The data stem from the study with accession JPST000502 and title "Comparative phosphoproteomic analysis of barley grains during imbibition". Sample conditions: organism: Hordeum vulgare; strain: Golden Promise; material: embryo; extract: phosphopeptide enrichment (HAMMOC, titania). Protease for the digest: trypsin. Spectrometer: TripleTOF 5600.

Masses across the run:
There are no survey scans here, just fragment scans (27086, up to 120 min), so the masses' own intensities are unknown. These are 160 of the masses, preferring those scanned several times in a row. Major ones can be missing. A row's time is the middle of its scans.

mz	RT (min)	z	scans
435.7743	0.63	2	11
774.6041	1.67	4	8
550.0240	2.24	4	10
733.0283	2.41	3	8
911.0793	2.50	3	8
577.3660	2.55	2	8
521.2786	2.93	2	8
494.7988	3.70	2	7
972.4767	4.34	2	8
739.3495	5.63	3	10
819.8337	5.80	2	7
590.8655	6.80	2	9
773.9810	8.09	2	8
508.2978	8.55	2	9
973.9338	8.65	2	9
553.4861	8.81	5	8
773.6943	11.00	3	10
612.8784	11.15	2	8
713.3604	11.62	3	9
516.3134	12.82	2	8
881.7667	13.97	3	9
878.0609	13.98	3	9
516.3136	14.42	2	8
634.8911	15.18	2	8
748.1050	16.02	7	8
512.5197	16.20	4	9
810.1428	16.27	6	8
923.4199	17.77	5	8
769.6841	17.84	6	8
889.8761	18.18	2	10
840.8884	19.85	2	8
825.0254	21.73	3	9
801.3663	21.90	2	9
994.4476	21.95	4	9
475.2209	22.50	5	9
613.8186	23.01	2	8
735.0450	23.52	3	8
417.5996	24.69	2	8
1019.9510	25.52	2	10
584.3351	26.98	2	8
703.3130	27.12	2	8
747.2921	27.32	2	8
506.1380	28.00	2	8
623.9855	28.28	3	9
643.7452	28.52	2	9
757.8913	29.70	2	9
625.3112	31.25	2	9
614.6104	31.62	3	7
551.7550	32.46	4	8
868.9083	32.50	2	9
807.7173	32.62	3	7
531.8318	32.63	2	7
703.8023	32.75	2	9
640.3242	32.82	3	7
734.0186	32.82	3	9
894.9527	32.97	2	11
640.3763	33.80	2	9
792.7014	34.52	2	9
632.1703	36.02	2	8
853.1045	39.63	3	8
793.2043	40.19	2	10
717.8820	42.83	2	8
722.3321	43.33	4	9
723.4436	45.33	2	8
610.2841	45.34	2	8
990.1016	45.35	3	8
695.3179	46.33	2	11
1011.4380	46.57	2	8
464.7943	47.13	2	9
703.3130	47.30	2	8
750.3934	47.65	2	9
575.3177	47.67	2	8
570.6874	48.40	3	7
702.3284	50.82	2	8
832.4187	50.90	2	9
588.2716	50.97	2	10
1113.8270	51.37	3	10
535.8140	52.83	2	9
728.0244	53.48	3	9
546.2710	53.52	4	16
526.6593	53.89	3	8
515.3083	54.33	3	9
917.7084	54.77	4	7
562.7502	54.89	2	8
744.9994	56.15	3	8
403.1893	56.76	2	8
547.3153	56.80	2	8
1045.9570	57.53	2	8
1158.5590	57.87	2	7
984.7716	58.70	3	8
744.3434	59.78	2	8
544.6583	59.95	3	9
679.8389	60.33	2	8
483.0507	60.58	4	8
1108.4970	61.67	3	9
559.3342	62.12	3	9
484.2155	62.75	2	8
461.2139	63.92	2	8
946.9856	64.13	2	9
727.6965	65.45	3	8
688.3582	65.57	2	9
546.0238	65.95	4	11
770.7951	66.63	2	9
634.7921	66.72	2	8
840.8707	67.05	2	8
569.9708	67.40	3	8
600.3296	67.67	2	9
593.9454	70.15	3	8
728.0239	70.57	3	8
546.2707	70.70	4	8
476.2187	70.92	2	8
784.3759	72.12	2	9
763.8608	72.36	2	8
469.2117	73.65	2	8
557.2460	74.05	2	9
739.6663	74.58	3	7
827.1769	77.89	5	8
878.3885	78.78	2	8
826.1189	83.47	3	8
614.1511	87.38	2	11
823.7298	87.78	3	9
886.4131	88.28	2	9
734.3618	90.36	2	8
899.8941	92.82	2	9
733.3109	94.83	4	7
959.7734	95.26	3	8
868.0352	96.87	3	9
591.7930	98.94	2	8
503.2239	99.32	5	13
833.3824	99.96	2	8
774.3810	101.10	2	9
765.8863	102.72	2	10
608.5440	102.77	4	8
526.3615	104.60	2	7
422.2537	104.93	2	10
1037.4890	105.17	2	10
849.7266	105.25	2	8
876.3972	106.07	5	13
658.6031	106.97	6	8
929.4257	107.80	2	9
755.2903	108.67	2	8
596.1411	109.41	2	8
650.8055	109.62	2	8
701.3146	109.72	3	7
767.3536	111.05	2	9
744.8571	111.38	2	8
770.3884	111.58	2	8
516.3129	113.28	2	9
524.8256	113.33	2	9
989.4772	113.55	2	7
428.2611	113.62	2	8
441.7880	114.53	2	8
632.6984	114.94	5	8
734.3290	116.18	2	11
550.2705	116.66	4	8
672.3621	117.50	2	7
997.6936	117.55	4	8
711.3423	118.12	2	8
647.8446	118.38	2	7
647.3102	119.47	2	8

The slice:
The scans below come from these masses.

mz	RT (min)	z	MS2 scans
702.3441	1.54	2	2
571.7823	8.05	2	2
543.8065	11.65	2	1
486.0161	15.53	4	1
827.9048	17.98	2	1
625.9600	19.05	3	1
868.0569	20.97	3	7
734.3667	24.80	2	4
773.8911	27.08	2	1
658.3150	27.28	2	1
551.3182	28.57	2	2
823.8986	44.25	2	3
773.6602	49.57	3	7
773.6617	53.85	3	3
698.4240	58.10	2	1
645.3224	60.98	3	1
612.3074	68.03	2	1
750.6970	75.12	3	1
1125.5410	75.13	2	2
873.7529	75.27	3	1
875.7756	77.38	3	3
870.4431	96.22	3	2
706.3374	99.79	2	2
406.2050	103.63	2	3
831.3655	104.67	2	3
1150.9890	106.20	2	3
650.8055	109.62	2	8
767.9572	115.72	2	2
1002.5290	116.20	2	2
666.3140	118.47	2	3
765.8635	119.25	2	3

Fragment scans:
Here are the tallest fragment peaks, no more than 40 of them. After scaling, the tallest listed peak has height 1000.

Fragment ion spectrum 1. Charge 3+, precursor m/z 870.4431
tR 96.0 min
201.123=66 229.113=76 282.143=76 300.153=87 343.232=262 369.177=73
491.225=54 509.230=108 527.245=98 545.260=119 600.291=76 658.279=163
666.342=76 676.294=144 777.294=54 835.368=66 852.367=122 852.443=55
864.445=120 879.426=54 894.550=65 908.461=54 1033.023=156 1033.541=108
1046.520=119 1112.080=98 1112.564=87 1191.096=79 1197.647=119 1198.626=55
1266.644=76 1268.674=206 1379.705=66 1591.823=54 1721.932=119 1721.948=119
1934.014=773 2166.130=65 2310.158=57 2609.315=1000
Likeliest peptide: EVASGTMPDPGSLVASDTTSLHIPVK
Est. probability: 90%
Fragment annotation: [(201.123, "a2"), (282.143, "b3-H2O"), (300.153, "b3"), (343.232, "y3"), (369.177, "b4-H2O"), (527.245, "b6-H2O"), (545.260, "b6"), (658.279, "b7-H2O"), (676.294, "b7"), (864.445, "p-H2O+++"), (894.550, "y8"), (1033.023, "y20++"), (1112.080, "y22++"), (1191.096, "y24++"), (1197.647, "y11"), (1268.674, "y12"), (1721.948, "y17"), (1934.014, "y19"), (2166.130, "y21"), (2310.158, "y23"), (2609.315, "p")]

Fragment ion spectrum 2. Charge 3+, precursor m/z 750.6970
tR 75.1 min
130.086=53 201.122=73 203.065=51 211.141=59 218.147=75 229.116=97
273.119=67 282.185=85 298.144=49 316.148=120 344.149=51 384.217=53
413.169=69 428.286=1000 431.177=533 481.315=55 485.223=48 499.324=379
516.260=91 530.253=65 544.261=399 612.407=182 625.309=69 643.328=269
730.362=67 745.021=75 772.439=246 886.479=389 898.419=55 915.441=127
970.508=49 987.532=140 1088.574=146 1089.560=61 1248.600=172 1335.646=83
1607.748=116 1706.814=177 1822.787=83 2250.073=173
Likeliest peptide: SDIDIVSNASC(cam)TTNC(cam)LAPLAK
Est. probability: 65%
Lower-ranked matches: SDLDIVSNASC(cam)TTNC(cam)LAPLAK - 35%
These differ only by I and L, which have the same mass.
Fragment annotation (top candidate): [(130.086, "y1-NH3"), (201.122, "y2-NH3"), (203.065, "b2"), (218.147, "y2"), (229.116, "internal-DI"), (273.119, "internal-SNA"), (316.148, "b3"), (413.169, "b4-H2O"), (428.286, "y4"), (431.177, "b4"), (499.324, "y5"), (544.261, "b5"), (612.407, "y6"), (643.328, "b6"), (730.362, "b7"), (745.021, "p-NH3+++"), (772.439, "y7"), (886.479, "y8"), (898.419, "b9-NH3"), (915.441, "b9"), (970.508, "y9-NH3"), (987.532, "y9"), (1088.574, "y10"), (1248.600, "y11"), (1335.646, "y12"), (1607.748, "y15"), (1706.814, "y16"), (1822.787, "b17"), (2250.073, "p")]

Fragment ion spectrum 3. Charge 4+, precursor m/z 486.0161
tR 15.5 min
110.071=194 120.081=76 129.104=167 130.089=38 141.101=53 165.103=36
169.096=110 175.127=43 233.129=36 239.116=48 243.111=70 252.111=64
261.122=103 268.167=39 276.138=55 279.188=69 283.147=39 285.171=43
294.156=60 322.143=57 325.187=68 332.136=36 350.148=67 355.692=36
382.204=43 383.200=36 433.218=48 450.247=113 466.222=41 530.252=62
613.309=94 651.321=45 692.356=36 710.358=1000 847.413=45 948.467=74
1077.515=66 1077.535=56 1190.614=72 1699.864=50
Likeliest peptide: IKPAVNQIETHPYFQR
Est. probability: 99%
Fragment annotation: [(110.071, "H immonium"), (120.081, "F immonium"), (141.101, "internal-PA-CO"), (169.096, "internal-PA"), (233.129, "internal-PY-CO"), (239.116, "internal-TH"), (243.111, "internal-NQ"), (261.122, "internal-PY"), (268.167, "internal-PAV"), (283.147, "y6+++"), (433.218, "y3-NH3"), (450.247, "y3"), (466.222, "y7-NH3++"), (530.252, "y8-H2O++"), (613.309, "y4"), (651.321, "y10-NH3++"), (710.358, "y5"), (847.413, "y6"), (948.467, "y7"), (1077.515, "y8"), (1190.614, "y9"), (1699.864, "y14")]

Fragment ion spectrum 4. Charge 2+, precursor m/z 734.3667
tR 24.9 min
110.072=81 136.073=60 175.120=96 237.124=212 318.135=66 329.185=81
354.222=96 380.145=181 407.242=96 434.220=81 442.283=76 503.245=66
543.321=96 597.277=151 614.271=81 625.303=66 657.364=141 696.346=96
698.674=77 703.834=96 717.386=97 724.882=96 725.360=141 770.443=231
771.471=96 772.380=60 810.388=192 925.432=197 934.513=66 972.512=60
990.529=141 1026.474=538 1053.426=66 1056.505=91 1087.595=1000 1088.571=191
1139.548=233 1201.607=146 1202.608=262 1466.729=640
Likeliest peptide: ISQLTDNVYVC(cam)R
Est. probability: 99%
Fragment annotation: [(136.073, "Y immonium"), (175.120, "y1"), (329.185, "b3"), (434.220, "y3"), (543.321, "b5"), (597.277, "y4"), (625.303, "y10-H2O++"), (696.346, "y5"), (725.360, "p-H2O++"), (772.380, "b7"), (810.388, "y6"), (925.432, "y7"), (1026.474, "y8"), (1139.548, "y9")]

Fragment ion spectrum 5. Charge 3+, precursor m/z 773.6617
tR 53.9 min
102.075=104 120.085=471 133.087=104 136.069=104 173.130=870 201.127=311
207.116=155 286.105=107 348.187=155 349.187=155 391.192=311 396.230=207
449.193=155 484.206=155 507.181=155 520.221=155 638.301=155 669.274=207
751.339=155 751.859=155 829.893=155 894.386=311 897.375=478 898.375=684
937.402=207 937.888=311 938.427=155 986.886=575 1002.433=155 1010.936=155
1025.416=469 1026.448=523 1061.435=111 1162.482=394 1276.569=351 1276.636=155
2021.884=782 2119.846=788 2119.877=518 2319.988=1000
Likeliest peptide: TVFSESS(ph)PELHGAPMYDSER
Est. probability: 55%
Lower-ranked matches: TVFSES(ph)SPELHGAPMYDSER - 25%; TVFS(ph)ESSPELHGAPMYDSER - 10%
Too few site-determining ions to place the modification firmly.
Fragment annotation (top candidate): [(173.130, "a2"), (201.127, "b2"), (348.187, "b3"), (391.192, "y3"), (449.193, "y7++"), (507.181, "internal-S(ph)PEL"), (638.301, "y11++"), (669.274, "y5"), (751.339, "y13++"), (897.375, "y7"), (898.375, "b16-H2O++"), (937.402, "y17-H3PO4++"), (1010.936, "y18-H3PO4++"), (1025.416, "y9"), (1162.482, "y10")]

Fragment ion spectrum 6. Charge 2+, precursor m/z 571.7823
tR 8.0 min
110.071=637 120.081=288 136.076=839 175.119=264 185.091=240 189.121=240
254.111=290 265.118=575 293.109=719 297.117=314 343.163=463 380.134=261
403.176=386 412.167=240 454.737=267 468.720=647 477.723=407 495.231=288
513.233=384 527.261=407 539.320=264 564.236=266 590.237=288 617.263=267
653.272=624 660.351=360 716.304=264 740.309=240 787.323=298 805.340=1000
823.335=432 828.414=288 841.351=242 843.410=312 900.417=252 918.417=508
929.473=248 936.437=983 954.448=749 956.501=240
Likeliest peptide: YESTTASTLVA
Est. probability: 99%
Fragment annotation: [(136.076, "Y immonium"), (189.121, "y2"), (265.118, "a2"), (293.109, "b2"), (564.236, "b5-H2O"), (653.272, "b6"), (740.309, "b7"), (823.335, "b8-H2O"), (841.351, "b8"), (936.437, "b9-H2O"), (954.448, "b9")]

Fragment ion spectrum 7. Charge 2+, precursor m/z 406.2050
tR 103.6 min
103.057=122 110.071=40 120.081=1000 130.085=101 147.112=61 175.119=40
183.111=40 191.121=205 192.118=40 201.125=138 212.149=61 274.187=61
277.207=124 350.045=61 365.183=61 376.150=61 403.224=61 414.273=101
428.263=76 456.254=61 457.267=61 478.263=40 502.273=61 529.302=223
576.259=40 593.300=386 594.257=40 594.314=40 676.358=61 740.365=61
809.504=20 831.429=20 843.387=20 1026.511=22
Likeliest peptide: AFDLM(ox)AK
Est. probability: 99%
Fragment annotation: [(120.081, "F immonium"), (130.085, "y1-NH3"), (147.112, "y1"), (191.121, "a2"), (201.125, "y2-NH3"), (365.183, "y3"), (376.150, "internal-DLM(ox)"), (478.263, "y4"), (576.259, "b5-H2O"), (593.300, "y5"), (594.257, "b5"), (740.365, "y6")]

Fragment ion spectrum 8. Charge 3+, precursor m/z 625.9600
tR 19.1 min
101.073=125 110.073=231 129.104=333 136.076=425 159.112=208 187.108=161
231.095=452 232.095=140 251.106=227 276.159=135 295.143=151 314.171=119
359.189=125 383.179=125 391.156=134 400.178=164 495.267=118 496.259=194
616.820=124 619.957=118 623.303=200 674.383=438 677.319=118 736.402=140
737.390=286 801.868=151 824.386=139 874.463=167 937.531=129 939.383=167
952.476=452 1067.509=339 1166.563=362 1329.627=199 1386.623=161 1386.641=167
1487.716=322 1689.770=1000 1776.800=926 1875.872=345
Likeliest peptide: VSSDTGYVDYDRLEEK
Est. probability: 99%
Fragment annotation: [(129.104, "y1-H2O"), (136.076, "Y immonium"), (159.112, "a2"), (187.108, "b2"), (276.159, "y2"), (619.957, "p-H2O+++"), (674.383, "y5"), (801.868, "y13++"), (952.476, "y7"), (1067.509, "y8"), (1166.563, "y9"), (1329.627, "y10"), (1386.641, "y11"), (1487.716, "y12"), (1689.770, "y14"), (1776.800, "y15"), (1875.872, "p")]

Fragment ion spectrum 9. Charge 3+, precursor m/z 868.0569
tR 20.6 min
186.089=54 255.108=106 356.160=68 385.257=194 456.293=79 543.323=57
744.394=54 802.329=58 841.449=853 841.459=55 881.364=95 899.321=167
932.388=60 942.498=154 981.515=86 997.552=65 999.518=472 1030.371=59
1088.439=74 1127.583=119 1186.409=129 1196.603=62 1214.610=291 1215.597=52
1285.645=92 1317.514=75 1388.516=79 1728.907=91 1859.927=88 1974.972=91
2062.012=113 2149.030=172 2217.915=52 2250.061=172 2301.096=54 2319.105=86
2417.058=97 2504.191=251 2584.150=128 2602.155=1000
Likeliest peptide: RNAS(ph)TSSDMSSLASQGTPSNSAPLR
Est. probability: 35%
Lower-ranked matches: RNASTS(ph)SDMSSLASQGTPSNSAPLR - 30%; RNASTSS(ph)DMSSLASQGTPSNSAPLR - 20%; RNAST(ph)SSDMSSLASQGTPSNSAPLR - 20%
Too few site-determining ions to place the modification firmly.
Fragment annotation (top candidate): [(186.089, "internal-NA"), (385.257, "y3"), (456.293, "y4"), (543.323, "y5"), (744.394, "y7"), (802.329, "b15++"), (841.449, "y8"), (881.364, "b17++"), (899.321, "b8"), (932.388, "b9-H3PO4"), (942.498, "y9"), (981.515, "y10-H2O"), (999.518, "y10"), (1030.371, "b9"), (1127.583, "y11"), (1186.409, "b11-H2O"), (1196.603, "y12-H2O"), (1214.610, "y12"), (1285.645, "y13"), (1317.514, "b12"), (2217.915, "b22"), (2602.155, "p")]

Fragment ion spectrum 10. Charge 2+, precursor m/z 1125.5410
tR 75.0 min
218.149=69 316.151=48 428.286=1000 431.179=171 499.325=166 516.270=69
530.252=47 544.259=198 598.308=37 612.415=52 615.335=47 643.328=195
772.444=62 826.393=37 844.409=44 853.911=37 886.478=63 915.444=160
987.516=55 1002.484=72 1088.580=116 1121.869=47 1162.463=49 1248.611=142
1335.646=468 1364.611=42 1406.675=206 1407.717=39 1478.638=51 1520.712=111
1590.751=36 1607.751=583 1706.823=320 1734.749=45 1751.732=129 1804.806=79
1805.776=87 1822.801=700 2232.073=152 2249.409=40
Likeliest peptide: SDIDIVSNASC(cam)TTNC(cam)LAPLAK
Est. probability: 65%
Lower-ranked matches: SDLDIVSNASC(cam)TTNC(cam)LAPLAK - 35%
These differ only by I and L, which have the same mass.
Fragment annotation (top candidate): [(218.149, "y2"), (316.151, "b3"), (428.286, "y4"), (431.179, "b4"), (499.325, "y5"), (516.270, "a5"), (544.259, "b5"), (612.415, "y6"), (615.335, "a6"), (643.328, "b6"), (772.444, "y7"), (826.393, "b8-H2O"), (844.409, "b8"), (853.911, "y16++"), (886.478, "y8"), (915.444, "b9"), (987.516, "y9"), (1002.484, "b10"), (1088.580, "y10"), (1248.611, "y11"), (1335.646, "y12"), (1364.611, "b13"), (1406.675, "y13"), (1478.638, "b14"), (1520.712, "y14"), (1590.751, "y15-NH3"), (1607.751, "y15"), (1706.823, "y16"), (1734.749, "b16-NH3"), (1751.732, "b16"), (1804.806, "b17-H2O"), (1805.776, "b17-NH3"), (1822.801, "b17")]

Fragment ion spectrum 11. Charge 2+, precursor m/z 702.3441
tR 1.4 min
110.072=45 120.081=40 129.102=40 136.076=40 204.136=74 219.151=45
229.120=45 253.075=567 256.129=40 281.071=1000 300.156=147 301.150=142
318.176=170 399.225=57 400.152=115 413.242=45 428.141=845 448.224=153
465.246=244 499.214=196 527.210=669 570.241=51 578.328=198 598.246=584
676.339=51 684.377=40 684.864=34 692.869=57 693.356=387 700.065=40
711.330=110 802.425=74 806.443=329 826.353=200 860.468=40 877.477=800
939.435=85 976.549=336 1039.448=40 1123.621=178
Likeliest peptide: C(pyrocam)HFVAIDIFNGK
Est. probability: 55%
Lower-ranked matches: C(pyrocam)HFVALDIFNGK - 15%; something unlisted - 30%
These differ only by I and L, which have the same mass.
Fragment annotation (top candidate): [(110.072, "H immonium"), (120.081, "F immonium"), (129.102, "y1-H2O"), (204.136, "y2"), (229.120, "internal-ID"), (253.075, "a2"), (281.071, "b2"), (300.156, "internal-AID"), (301.150, "y3-NH3"), (318.176, "y3"), (399.225, "internal-VAID"), (413.242, "internal-AIDI"), (428.141, "b3"), (448.224, "y4-NH3"), (465.246, "y4"), (499.214, "a4"), (527.210, "b4"), (578.328, "y5"), (598.246, "b5"), (676.339, "y6-NH3"), (693.356, "y6"), (711.330, "b6"), (806.443, "y7"), (826.353, "b7"), (860.468, "y8-NH3"), (877.477, "y8"), (939.435, "b8"), (976.549, "y9"), (1123.621, "y10")]

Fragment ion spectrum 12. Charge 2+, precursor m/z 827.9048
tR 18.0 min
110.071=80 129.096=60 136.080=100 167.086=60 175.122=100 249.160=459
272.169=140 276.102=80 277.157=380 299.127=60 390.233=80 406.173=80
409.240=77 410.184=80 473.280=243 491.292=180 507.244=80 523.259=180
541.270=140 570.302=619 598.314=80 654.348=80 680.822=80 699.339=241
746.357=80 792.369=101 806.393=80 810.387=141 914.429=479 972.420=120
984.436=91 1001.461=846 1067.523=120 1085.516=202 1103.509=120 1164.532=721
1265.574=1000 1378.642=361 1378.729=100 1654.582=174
Likeliest peptide: YLITYSSQEPSNPR
Est. probability: 99%
Fragment annotation: [(175.122, "y1"), (249.160, "a2"), (272.169, "y2"), (277.157, "b2"), (390.233, "b3"), (473.280, "b4-H2O"), (491.292, "b4"), (570.302, "y5"), (654.348, "b5"), (680.822, "y12-H2O++"), (699.339, "y6"), (810.387, "y7-NH3"), (914.429, "y8"), (984.436, "y9-NH3"), (1001.461, "y9"), (1067.523, "b9-H2O"), (1085.516, "b9"), (1164.532, "y10"), (1265.574, "y11"), (1378.642, "y12")]

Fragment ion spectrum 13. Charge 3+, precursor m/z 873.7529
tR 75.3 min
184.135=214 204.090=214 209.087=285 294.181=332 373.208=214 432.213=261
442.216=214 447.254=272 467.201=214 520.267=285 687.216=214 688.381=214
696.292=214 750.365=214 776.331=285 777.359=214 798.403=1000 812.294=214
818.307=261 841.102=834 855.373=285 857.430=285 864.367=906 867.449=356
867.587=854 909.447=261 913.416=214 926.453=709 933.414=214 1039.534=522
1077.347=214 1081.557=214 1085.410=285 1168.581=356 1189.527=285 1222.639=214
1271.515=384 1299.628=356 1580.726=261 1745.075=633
Likeliest peptide: LLEARPGS(ph)SESIMEIQGMAHQVR
Est. probability: 50%
Lower-ranked matches: LLEARPGSS(ph)ESIMEIQGMAHQVR - 35%; something unlisted - 15%
Too few site-determining ions to place the modification firmly.
Fragment annotation (top candidate): [(447.254, "b9-H3PO4++"), (520.267, "y9++"), (750.365, "y13++"), (798.403, "y7"), (841.102, "p-H3PO4+++"), (909.447, "y8-NH3"), (926.453, "y8"), (933.414, "y16-NH3++"), (1039.534, "y9"), (1168.581, "y10"), (1189.527, "b11-H2O"), (1222.639, "b12-H3PO4"), (1299.628, "y11"), (1580.726, "b14")]

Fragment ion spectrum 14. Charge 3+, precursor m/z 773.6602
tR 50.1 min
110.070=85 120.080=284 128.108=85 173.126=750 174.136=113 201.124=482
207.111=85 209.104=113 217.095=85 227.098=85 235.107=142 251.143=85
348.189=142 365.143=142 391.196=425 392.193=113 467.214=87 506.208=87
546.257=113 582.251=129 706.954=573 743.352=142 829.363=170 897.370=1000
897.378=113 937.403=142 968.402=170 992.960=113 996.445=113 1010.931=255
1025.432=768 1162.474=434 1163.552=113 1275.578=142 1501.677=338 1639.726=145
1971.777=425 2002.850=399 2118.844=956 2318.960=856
Likeliest peptide: TVFSESS(ph)PELHGAPMYDSER
Est. probability: 75%
Lower-ranked matches: TVFSES(ph)SPELHGAPMYDSER - 20%
Too few site-determining ions to place the modification firmly.
Fragment annotation (top candidate): [(110.070, "H immonium"), (120.080, "F immonium"), (173.126, "a2"), (201.124, "b2"), (207.111, "internal-FS-CO"), (217.095, "internal-FS-H2O"), (235.107, "internal-FS"), (348.189, "b3"), (391.196, "y3"), (546.257, "b5-H2O"), (706.954, "y18+++"), (829.363, "y15-H3PO4++"), (897.378, "y7"), (937.403, "y17-H3PO4++"), (968.402, "y8"), (1010.931, "y18-H3PO4++"), (1025.432, "y9"), (1275.578, "y11"), (1501.677, "y13"), (1971.777, "y17"), (2118.844, "y18"), (2318.960, "p")]

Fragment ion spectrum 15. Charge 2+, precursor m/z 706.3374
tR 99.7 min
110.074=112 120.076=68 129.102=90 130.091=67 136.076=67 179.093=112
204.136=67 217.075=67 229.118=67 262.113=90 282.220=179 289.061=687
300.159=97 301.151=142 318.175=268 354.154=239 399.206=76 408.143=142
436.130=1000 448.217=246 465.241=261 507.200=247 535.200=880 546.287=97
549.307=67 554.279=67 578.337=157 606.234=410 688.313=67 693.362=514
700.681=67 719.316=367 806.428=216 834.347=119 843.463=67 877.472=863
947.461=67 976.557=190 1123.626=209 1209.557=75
Likeliest peptide: C(triox)HFVAIDIFNGK
Est. probability: 70%
Lower-ranked matches: C(triox)HFVALDIFNGK - 20%
These differ only by I and L, which have the same mass.
Fragment annotation (top candidate): [(110.074, "H immonium"), (129.102, "y1-H2O"), (204.136, "y2"), (229.118, "internal-ID"), (289.061, "b2"), (301.151, "y3-NH3"), (318.175, "y3"), (436.130, "b3"), (448.217, "y4-NH3"), (465.241, "y4"), (507.200, "a4"), (535.200, "b4"), (578.337, "y5"), (606.234, "b5"), (693.362, "y6"), (719.316, "b6"), (806.428, "y7"), (834.347, "b7"), (877.472, "y8"), (976.557, "y9"), (1123.626, "y10")]

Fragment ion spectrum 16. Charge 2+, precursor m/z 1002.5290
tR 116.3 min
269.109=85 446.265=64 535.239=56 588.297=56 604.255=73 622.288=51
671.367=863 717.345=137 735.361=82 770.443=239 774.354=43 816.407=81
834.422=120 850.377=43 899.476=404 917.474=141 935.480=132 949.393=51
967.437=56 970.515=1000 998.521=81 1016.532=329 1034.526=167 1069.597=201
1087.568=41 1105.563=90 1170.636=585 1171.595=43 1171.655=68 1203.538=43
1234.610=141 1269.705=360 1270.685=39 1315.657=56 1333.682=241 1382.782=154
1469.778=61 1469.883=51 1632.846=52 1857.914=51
Likeliest peptide: EELYSLVTVAEVPQEGLK
Est. probability: 99%
Fragment annotation: [(446.265, "y4"), (535.239, "b4"), (604.255, "b5-H2O"), (671.367, "y6"), (717.345, "b6-H2O"), (735.361, "b6"), (770.443, "y7"), (816.407, "b7-H2O"), (834.422, "b7"), (899.476, "y8"), (917.474, "b8-H2O"), (935.480, "b8"), (970.515, "y9"), (1016.532, "b9-H2O"), (1034.526, "b9"), (1069.597, "y10"), (1087.568, "b10-H2O"), (1105.563, "b10"), (1170.636, "y11"), (1234.610, "b11"), (1269.705, "y12"), (1315.657, "b12-H2O"), (1333.682, "b12"), (1382.782, "y13"), (1857.914, "b17")]

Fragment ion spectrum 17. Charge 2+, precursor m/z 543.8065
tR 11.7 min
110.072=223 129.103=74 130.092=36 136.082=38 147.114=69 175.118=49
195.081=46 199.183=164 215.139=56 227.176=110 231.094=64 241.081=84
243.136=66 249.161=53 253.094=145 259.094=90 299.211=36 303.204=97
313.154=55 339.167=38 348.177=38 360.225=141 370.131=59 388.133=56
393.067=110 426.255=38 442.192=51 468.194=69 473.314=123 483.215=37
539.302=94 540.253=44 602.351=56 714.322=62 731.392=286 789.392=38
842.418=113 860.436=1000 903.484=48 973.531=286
Likeliest peptide: ILEEEIGGVK
Est. probability: 99%
Fragment annotation: [(129.103, "y1-H2O"), (147.114, "y1"), (199.183, "a2"), (215.139, "internal-LE-CO"), (227.176, "b2"), (241.081, "internal-EE-H2O"), (243.136, "internal-LE"), (259.094, "internal-EE"), (303.204, "y3"), (360.225, "y4"), (473.314, "y5"), (602.351, "y6"), (731.392, "y7"), (842.418, "y8-H2O"), (860.436, "y8"), (973.531, "y9")]

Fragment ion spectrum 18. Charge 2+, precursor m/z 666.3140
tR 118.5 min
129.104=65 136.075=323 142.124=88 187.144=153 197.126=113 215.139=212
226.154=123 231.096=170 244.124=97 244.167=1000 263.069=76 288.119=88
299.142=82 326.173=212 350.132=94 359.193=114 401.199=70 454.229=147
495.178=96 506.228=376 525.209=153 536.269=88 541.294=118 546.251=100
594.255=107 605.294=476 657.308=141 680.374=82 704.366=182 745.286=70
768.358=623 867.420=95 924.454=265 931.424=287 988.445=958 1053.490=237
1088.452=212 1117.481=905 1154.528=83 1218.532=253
Likeliest peptide: LTEGYYVM(ox)DPK
Est. probability: 99%
Fragment annotation: [(129.104, "y1-H2O"), (136.075, "Y immonium"), (187.144, "a2"), (197.126, "b2-H2O"), (215.139, "b2"), (226.154, "y2-H2O"), (231.096, "internal-TE"), (244.167, "y2"), (263.069, "internal-M(ox)D"), (288.119, "internal-TEG"), (326.173, "b3-H2O"), (350.132, "internal-EGY"), (359.193, "y3"), (401.199, "b4"), (506.228, "y4"), (541.294, "y5-CH4SO"), (546.251, "b5-H2O"), (605.294, "y5"), (657.308, "p-H2O++"), (704.366, "y6-CH4SO"), (768.358, "y6"), (867.420, "y7-CH4SO"), (931.424, "y7"), (988.445, "y8"), (1053.490, "y9-CH4SO"), (1088.452, "b9"), (1117.481, "y9"), (1154.528, "y10-CH4SO"), (1218.532, "y10")]

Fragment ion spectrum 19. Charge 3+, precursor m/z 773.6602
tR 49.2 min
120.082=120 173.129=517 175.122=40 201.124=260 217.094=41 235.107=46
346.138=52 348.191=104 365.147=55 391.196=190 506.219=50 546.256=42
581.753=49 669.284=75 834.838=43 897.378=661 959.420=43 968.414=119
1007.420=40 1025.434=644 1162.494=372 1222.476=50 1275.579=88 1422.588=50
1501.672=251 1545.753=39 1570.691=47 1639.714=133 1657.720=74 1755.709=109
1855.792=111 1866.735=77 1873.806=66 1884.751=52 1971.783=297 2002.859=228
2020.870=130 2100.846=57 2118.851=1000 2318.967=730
Likeliest peptide: TVFSESS(ph)PELHGAPMYDSER
Est. probability: 98%
Fragment annotation: [(120.082, "F immonium"), (173.129, "a2"), (175.122, "y1"), (201.124, "b2"), (235.107, "internal-FS"), (348.191, "b3"), (391.196, "y3"), (506.219, "y4"), (546.256, "b5-H2O"), (581.753, "y10++"), (669.284, "y5"), (834.838, "y14++"), (897.378, "y7"), (959.420, "b18-H3PO4++"), (968.414, "y8"), (1007.420, "y9-H2O"), (1025.434, "y9"), (1162.494, "y10"), (1275.579, "y11"), (1422.588, "b13"), (1501.672, "y13"), (1570.691, "y14-H3PO4"), (1657.720, "y15-H3PO4"), (1755.709, "y15"), (1866.735, "y16-H2O"), (1873.806, "y17-H3PO4"), (1884.751, "y16"), (1971.783, "y17"), (2020.870, "y18-H3PO4"), (2100.846, "y18-H2O"), (2118.851, "y18"), (2318.967, "p")]

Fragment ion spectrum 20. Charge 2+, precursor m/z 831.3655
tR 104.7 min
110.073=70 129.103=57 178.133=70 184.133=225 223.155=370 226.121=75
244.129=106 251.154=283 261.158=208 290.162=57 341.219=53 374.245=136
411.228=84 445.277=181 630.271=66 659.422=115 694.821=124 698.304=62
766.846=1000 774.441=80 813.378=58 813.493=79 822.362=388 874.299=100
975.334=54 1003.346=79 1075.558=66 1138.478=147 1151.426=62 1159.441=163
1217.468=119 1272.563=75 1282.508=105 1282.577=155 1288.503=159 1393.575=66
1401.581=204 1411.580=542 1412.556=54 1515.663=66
Likeliest peptide: HIGGC(gsh)DDTLALNK
Est. probability: 65%
Lower-ranked matches: HIGGC(gsh)DDTIALNK - 20%; something unlisted - 15%
These differ only by I and L, which have the same mass.
Fragment annotation (top candidate): [(110.073, "H immonium"), (129.103, "y1-H2O"), (223.155, "a2"), (244.129, "y2-NH3"), (251.154, "b2"), (261.158, "y2"), (290.162, "b3-H2O"), (374.245, "y3"), (445.277, "y4"), (659.422, "y6"), (774.441, "y7"), (822.362, "p-H2O++"), (975.334, "a7"), (1003.346, "b7"), (1217.468, "b9"), (1288.503, "b10"), (1393.575, "y11-H2O"), (1401.581, "b11"), (1411.580, "y11"), (1515.663, "b12")]

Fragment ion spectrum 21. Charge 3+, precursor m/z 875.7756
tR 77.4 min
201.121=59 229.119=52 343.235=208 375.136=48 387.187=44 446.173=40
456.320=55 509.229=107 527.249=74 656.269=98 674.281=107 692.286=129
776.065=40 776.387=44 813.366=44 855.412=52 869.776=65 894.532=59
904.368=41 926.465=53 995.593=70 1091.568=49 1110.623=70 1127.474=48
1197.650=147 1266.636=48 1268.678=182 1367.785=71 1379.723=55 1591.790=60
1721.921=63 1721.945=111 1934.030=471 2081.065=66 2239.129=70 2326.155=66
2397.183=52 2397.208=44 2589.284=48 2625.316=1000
Compared with scan 1, this peptide measures about 16.00 Da heavier. The peaks in common include scan 1's y3, y8, y11, y12, y17 and y19. Shifted by that mass: that scan's b7 to 692.286, y23 to 2326.155.
Likeliest peptide: EVASGTM(ox)PDPGSLVASDTTSLHIPVK
Est. probability: 99%
Fragment annotation: [(201.121, "a2"), (229.119, "b2"), (343.235, "y3"), (387.187, "b4"), (456.320, "y4"), (527.249, "b6-H2O"), (674.281, "b7-H2O"), (692.286, "b7"), (776.065, "y23+++"), (869.776, "p-H2O+++"), (894.532, "y8"), (904.368, "b9"), (995.593, "y9"), (1091.568, "y21++"), (1110.623, "y10"), (1127.474, "b12-H2O"), (1197.650, "y11"), (1268.678, "y12"), (1721.945, "y17"), (1934.030, "y19"), (2081.065, "y20"), (2239.129, "y22"), (2326.155, "y23"), (2397.208, "y24"), (2625.316, "p")]

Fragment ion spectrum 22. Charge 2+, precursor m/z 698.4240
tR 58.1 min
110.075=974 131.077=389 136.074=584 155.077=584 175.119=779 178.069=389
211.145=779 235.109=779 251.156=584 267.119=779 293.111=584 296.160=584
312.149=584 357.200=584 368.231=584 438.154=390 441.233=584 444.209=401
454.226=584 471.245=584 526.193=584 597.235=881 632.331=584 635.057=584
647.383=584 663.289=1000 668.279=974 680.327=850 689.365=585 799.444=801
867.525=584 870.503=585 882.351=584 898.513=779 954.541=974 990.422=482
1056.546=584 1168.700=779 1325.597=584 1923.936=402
Likeliest peptide: RATLSVGNVLPLR
Est. probability: 90%
Fragment annotation: [(175.119, "y1"), (368.231, "y3-NH3"), (799.444, "b8"), (898.513, "b9"), (1168.700, "y11")]

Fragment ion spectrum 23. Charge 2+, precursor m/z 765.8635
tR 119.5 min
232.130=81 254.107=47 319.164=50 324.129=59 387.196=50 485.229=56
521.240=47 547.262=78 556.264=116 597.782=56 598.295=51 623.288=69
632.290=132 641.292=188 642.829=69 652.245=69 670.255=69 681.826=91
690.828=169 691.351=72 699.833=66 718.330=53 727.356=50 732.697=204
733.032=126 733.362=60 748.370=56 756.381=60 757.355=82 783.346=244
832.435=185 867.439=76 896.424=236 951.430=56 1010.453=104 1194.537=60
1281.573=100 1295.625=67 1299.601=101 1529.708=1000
Likeliest peptide: HM(ox)GPGSSIINTTSVN
Est. probability: 60%
Lower-ranked matches: HMGP(ox)GSSIINTTSVN - 35%
Too few site-determining ions to place the modification firmly.
Fragment annotation (top candidate): [(232.130, "y2"), (319.164, "y3"), (547.262, "b11-H2O++"), (556.264, "b11++"), (597.782, "b12-H2O++"), (641.292, "b13-H2O++"), (652.245, "b7-H2O"), (670.255, "b7"), (690.828, "b14-H2O++"), (699.833, "b14++"), (748.370, "y7"), (757.355, "p-NH3++"), (783.346, "b8"), (896.424, "b9"), (1010.453, "b10"), (1194.537, "b12-H2O"), (1281.573, "b13-H2O"), (1299.601, "b13")]

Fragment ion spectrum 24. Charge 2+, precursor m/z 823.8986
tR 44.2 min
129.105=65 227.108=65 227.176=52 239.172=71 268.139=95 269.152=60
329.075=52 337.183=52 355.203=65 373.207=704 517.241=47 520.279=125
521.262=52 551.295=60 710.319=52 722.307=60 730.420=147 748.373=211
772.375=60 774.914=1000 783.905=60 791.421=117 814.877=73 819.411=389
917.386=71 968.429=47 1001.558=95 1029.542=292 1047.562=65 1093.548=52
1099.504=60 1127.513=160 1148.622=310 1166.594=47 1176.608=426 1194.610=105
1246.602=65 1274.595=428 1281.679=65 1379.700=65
Likeliest peptide: (pyro)-QRPVSQS(ph)APLFPEK
Est. probability: 85%
Lower-ranked matches: (pyro)-QRPVS(ph)QSAPLFPEK - 5%
Too few site-determining ions to place the modification firmly.
Fragment annotation (top candidate): [(268.139, "b2"), (355.203, "y3-H2O"), (373.207, "y3"), (520.279, "y4"), (551.295, "b5"), (730.420, "y6"), (748.373, "b7-H3PO4"), (774.914, "p-H3PO4++"), (819.411, "b8-H3PO4"), (917.386, "b8"), (1029.542, "b10-H3PO4"), (1127.513, "b10"), (1176.608, "b11-H3PO4"), (1246.602, "a11"), (1274.595, "b11"), (1281.679, "y12-H3PO4")]

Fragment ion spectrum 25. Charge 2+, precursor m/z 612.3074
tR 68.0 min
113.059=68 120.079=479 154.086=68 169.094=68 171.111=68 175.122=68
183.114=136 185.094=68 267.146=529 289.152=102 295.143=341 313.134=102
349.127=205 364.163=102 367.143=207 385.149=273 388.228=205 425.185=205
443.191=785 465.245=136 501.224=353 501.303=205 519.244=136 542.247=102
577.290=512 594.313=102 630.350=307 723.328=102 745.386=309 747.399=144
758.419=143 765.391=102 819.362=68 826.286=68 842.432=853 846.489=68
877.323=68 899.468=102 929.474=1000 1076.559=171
Likeliest peptide: FFSPDELVNR
Est. probability: 99%
Fragment annotation: [(120.079, "F immonium"), (175.122, "y1"), (185.094, "internal-SP"), (267.146, "a2"), (295.143, "b2"), (364.163, "b3-H2O"), (388.228, "y3"), (465.245, "y8++"), (630.350, "y5"), (745.386, "y6"), (842.432, "y7"), (929.474, "y8")]

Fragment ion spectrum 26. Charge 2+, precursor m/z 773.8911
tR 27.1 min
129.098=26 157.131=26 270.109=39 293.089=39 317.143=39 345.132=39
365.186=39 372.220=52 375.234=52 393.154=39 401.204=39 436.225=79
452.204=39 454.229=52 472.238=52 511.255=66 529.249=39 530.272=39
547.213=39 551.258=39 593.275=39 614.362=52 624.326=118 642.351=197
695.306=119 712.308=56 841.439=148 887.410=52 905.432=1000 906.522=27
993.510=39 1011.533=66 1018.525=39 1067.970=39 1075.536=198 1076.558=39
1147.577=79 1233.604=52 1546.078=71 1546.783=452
Likeliest peptide: ALESAGLPLGSDAM(ox)AK
Est. probability: 99%
Fragment annotation: [(157.131, "a2"), (365.186, "y3"), (401.204, "b4"), (436.225, "y4"), (454.229, "b5-H2O"), (472.238, "b5"), (511.255, "b6-H2O"), (551.258, "y5"), (624.326, "b7-H2O"), (642.351, "b7"), (695.306, "y7"), (841.439, "y9-CH4SO"), (905.432, "y9"), (1018.525, "y10"), (1075.536, "y11"), (1233.604, "y13"), (1546.783, "p")]

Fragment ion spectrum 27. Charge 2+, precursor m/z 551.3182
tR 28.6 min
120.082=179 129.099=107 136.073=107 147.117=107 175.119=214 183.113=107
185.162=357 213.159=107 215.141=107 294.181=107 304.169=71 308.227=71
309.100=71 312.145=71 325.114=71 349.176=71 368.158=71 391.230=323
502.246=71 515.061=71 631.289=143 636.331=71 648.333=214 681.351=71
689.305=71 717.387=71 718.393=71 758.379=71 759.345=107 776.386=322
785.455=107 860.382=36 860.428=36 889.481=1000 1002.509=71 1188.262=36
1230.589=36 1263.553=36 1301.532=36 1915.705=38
Likeliest peptide: VLLQQEPFK
Est. probability: 99%
Fragment annotation: [(120.082, "F immonium"), (185.162, "a2"), (213.159, "b2"), (294.181, "y2"), (391.230, "y3"), (648.333, "y5"), (758.379, "y6-H2O"), (776.386, "y6"), (889.481, "y7")]

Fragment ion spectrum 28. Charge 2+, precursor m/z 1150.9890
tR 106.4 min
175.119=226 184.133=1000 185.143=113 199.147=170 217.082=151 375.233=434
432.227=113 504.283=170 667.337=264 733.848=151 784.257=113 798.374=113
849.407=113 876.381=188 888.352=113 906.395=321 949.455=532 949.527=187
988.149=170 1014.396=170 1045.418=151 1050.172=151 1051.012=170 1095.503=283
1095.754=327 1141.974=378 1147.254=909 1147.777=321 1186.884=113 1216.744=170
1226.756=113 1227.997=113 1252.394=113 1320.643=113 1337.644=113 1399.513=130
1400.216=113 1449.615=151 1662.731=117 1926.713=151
Likeliest peptide: GSESESEEEEEQQRYETVR
Est. probability: 99%
Fragment annotation: [(175.119, "y1"), (375.233, "y3"), (504.283, "y4"), (667.337, "y5"), (733.848, "y11++"), (798.374, "y12++"), (906.395, "y14++"), (1014.396, "b17++"), (1141.974, "p-H2O++"), (1320.643, "y10-NH3"), (1337.644, "y10"), (1926.713, "b16")]

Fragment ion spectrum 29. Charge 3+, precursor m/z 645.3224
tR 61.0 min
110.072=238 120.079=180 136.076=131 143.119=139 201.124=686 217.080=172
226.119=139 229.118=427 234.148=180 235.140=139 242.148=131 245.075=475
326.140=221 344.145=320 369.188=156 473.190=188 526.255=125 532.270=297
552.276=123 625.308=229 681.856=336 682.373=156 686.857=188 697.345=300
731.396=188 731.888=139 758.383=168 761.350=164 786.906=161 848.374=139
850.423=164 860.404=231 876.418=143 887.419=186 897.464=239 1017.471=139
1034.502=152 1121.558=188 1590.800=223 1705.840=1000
Likeliest peptide: DLDEVLQSHTVYSNVSK
Est. probability: 50%
Lower-ranked matches: DIDEVLQSHTVYSNVSK - 50%
These differ only by I and L, which have the same mass.
Fragment annotation (top candidate): [(110.072, "H immonium"), (136.076, "Y immonium"), (201.124, "a2"), (217.080, "internal-DE-CO"), (229.118, "b2"), (234.148, "y2"), (242.148, "internal-LQ"), (245.075, "internal-DE"), (326.140, "b3-H2O"), (344.145, "b3"), (473.190, "b4"), (552.276, "y10-H2O++"), (625.308, "y11++"), (681.856, "y12++"), (697.345, "y6"), (731.396, "y13++"), (786.906, "y14-H2O++"), (897.464, "y8"), (1121.558, "y10"), (1590.800, "y14"), (1705.840, "y15")]

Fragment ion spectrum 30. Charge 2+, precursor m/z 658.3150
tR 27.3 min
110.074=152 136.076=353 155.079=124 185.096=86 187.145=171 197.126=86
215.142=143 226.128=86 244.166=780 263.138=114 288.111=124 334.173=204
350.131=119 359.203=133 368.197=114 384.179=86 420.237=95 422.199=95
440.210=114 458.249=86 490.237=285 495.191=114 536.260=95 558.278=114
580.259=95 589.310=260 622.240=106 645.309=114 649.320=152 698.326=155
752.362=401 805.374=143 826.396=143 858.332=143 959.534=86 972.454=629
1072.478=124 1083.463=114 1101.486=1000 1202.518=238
Compared with scan 18, this peptide measures about 16.00 Da lighter. Shared peaks include that scan's b2 and y2. Shifted by that mass: that scan's y4 to 490.237, y5 to 589.310, y6 to 752.362, y8 to 972.454, y9 to 1101.486.
Likeliest peptide: LTEGYYVMDPK
Est. probability: 99%
Fragment annotation: [(136.076, "Y immonium"), (187.145, "a2"), (197.126, "b2-H2O"), (215.142, "b2"), (244.166, "y2"), (263.138, "internal-YV"), (490.237, "y4"), (589.310, "y5"), (649.320, "p-H2O++"), (752.362, "y6"), (826.396, "b7"), (972.454, "y8"), (1072.478, "b9"), (1083.463, "y9-H2O"), (1101.486, "y9"), (1202.518, "y10")]

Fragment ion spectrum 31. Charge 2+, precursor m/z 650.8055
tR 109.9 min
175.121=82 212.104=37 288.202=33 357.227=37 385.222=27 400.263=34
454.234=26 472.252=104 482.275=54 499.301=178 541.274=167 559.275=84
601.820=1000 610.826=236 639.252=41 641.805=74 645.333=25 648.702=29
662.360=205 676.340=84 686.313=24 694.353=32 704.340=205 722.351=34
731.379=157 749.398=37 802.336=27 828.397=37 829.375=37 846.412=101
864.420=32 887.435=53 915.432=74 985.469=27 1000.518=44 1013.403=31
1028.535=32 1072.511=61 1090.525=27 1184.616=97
Likeliest peptide: ISRDS(ph)YPNLR
Est. probability: 95%
Fragment annotation: [(175.121, "y1"), (212.104, "internal-PN"), (288.202, "y2"), (357.227, "b3"), (385.222, "y3-NH3"), (454.234, "b4-H2O"), (472.252, "b4"), (482.275, "y4-NH3"), (499.301, "y4"), (541.274, "b5-H3PO4"), (601.820, "p-H3PO4++"), (639.252, "b5"), (641.805, "p-H2O++"), (645.333, "y5-NH3"), (662.360, "y5"), (704.340, "b6-H3PO4"), (731.379, "y6-H3PO4"), (829.375, "y6"), (846.412, "y7-H3PO4"), (915.432, "b8-H3PO4"), (1013.403, "b8"), (1028.535, "b9-H3PO4")]

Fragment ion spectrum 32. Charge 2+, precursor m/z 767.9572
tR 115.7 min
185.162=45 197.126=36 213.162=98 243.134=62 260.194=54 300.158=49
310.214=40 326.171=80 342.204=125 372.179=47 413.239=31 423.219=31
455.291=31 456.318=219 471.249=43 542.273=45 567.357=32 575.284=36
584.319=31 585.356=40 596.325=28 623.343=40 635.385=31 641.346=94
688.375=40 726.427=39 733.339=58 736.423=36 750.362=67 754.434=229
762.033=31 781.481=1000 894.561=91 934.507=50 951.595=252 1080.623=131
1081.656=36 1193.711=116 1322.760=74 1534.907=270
Likeliest peptide: VLELEGIPVEPVLK
Est. probability: 99%
Fragment annotation: [(185.162, "a2"), (197.126, "internal-PV"), (213.162, "b2"), (243.134, "internal-LE"), (260.194, "y2"), (300.158, "internal-LEG"), (310.214, "internal-IPV"), (326.171, "internal-PVE"), (342.204, "b3"), (372.179, "internal-ELE"), (413.239, "internal-LEGI"), (455.291, "b4"), (456.318, "y4"), (567.357, "y5-H2O"), (584.319, "b5"), (585.356, "y5"), (623.343, "b6-H2O"), (641.346, "b6"), (736.423, "b7-H2O"), (754.434, "b7"), (781.481, "y7"), (894.561, "y8"), (951.595, "y9"), (1080.623, "y10"), (1193.711, "y11"), (1322.760, "y12"), (1534.907, "p")]

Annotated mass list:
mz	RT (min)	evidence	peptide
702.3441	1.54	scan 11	C(pyrocam)HFVAIDIFNGK (uncertain)
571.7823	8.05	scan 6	YESTTASTLVA
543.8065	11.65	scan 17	ILEEEIGGVK
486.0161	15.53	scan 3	IKPAVNQIETHPYFQR
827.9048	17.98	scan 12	YLITYSSQEPSNPR
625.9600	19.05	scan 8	VSSDTGYVDYDRLEEK
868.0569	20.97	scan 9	RNAS(ph)TSSDMSSLASQGTPSNSAPLR (site uncertain)
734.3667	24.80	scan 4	ISQLTDNVYVC(cam)R
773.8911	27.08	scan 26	ALESAGLPLGSDAM(ox)AK
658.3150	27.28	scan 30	LTEGYYVMDPK
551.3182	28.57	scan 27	VLLQQEPFK
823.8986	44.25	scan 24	(pyro)-QRPVSQS(ph)APLFPEK (site uncertain)
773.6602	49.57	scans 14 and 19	TVFSESS(ph)PELHGAPMYDSER
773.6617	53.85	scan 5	TVFSESS(ph)PELHGAPMYDSER (site uncertain)
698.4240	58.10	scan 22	RATLSVGNVLPLR
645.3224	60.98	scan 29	DLDEVLQSHTVYSNVSK (I or L uncertain)
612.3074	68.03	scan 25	FFSPDELVNR
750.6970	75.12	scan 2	SDIDIVSNASC(cam)TTNC(cam)LAPLAK (I or L uncertain)
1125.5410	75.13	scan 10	SDIDIVSNASC(cam)TTNC(cam)LAPLAK (I or L uncertain)
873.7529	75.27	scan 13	LLEARPGS(ph)SESIMEIQGMAHQVR (site uncertain)
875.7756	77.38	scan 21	EVASGTM(ox)PDPGSLVASDTTSLHIPVK
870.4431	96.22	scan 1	EVASGTMPDPGSLVASDTTSLHIPVK
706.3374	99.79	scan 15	C(triox)HFVAIDIFNGK (I or L uncertain)
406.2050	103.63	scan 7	AFDLM(ox)AK
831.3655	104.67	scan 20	HIGGC(gsh)DDTLALNK (I or L uncertain)
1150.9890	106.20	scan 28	GSESESEEEEEQQRYETVR
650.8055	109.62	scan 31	ISRDS(ph)YPNLR
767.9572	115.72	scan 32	VLELEGIPVEPVLK
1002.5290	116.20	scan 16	EELYSLVTVAEVPQEGLK
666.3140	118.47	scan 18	LTEGYYVM(ox)DPK
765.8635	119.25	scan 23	HM(ox)GPGSSIINTTSVN (site uncertain)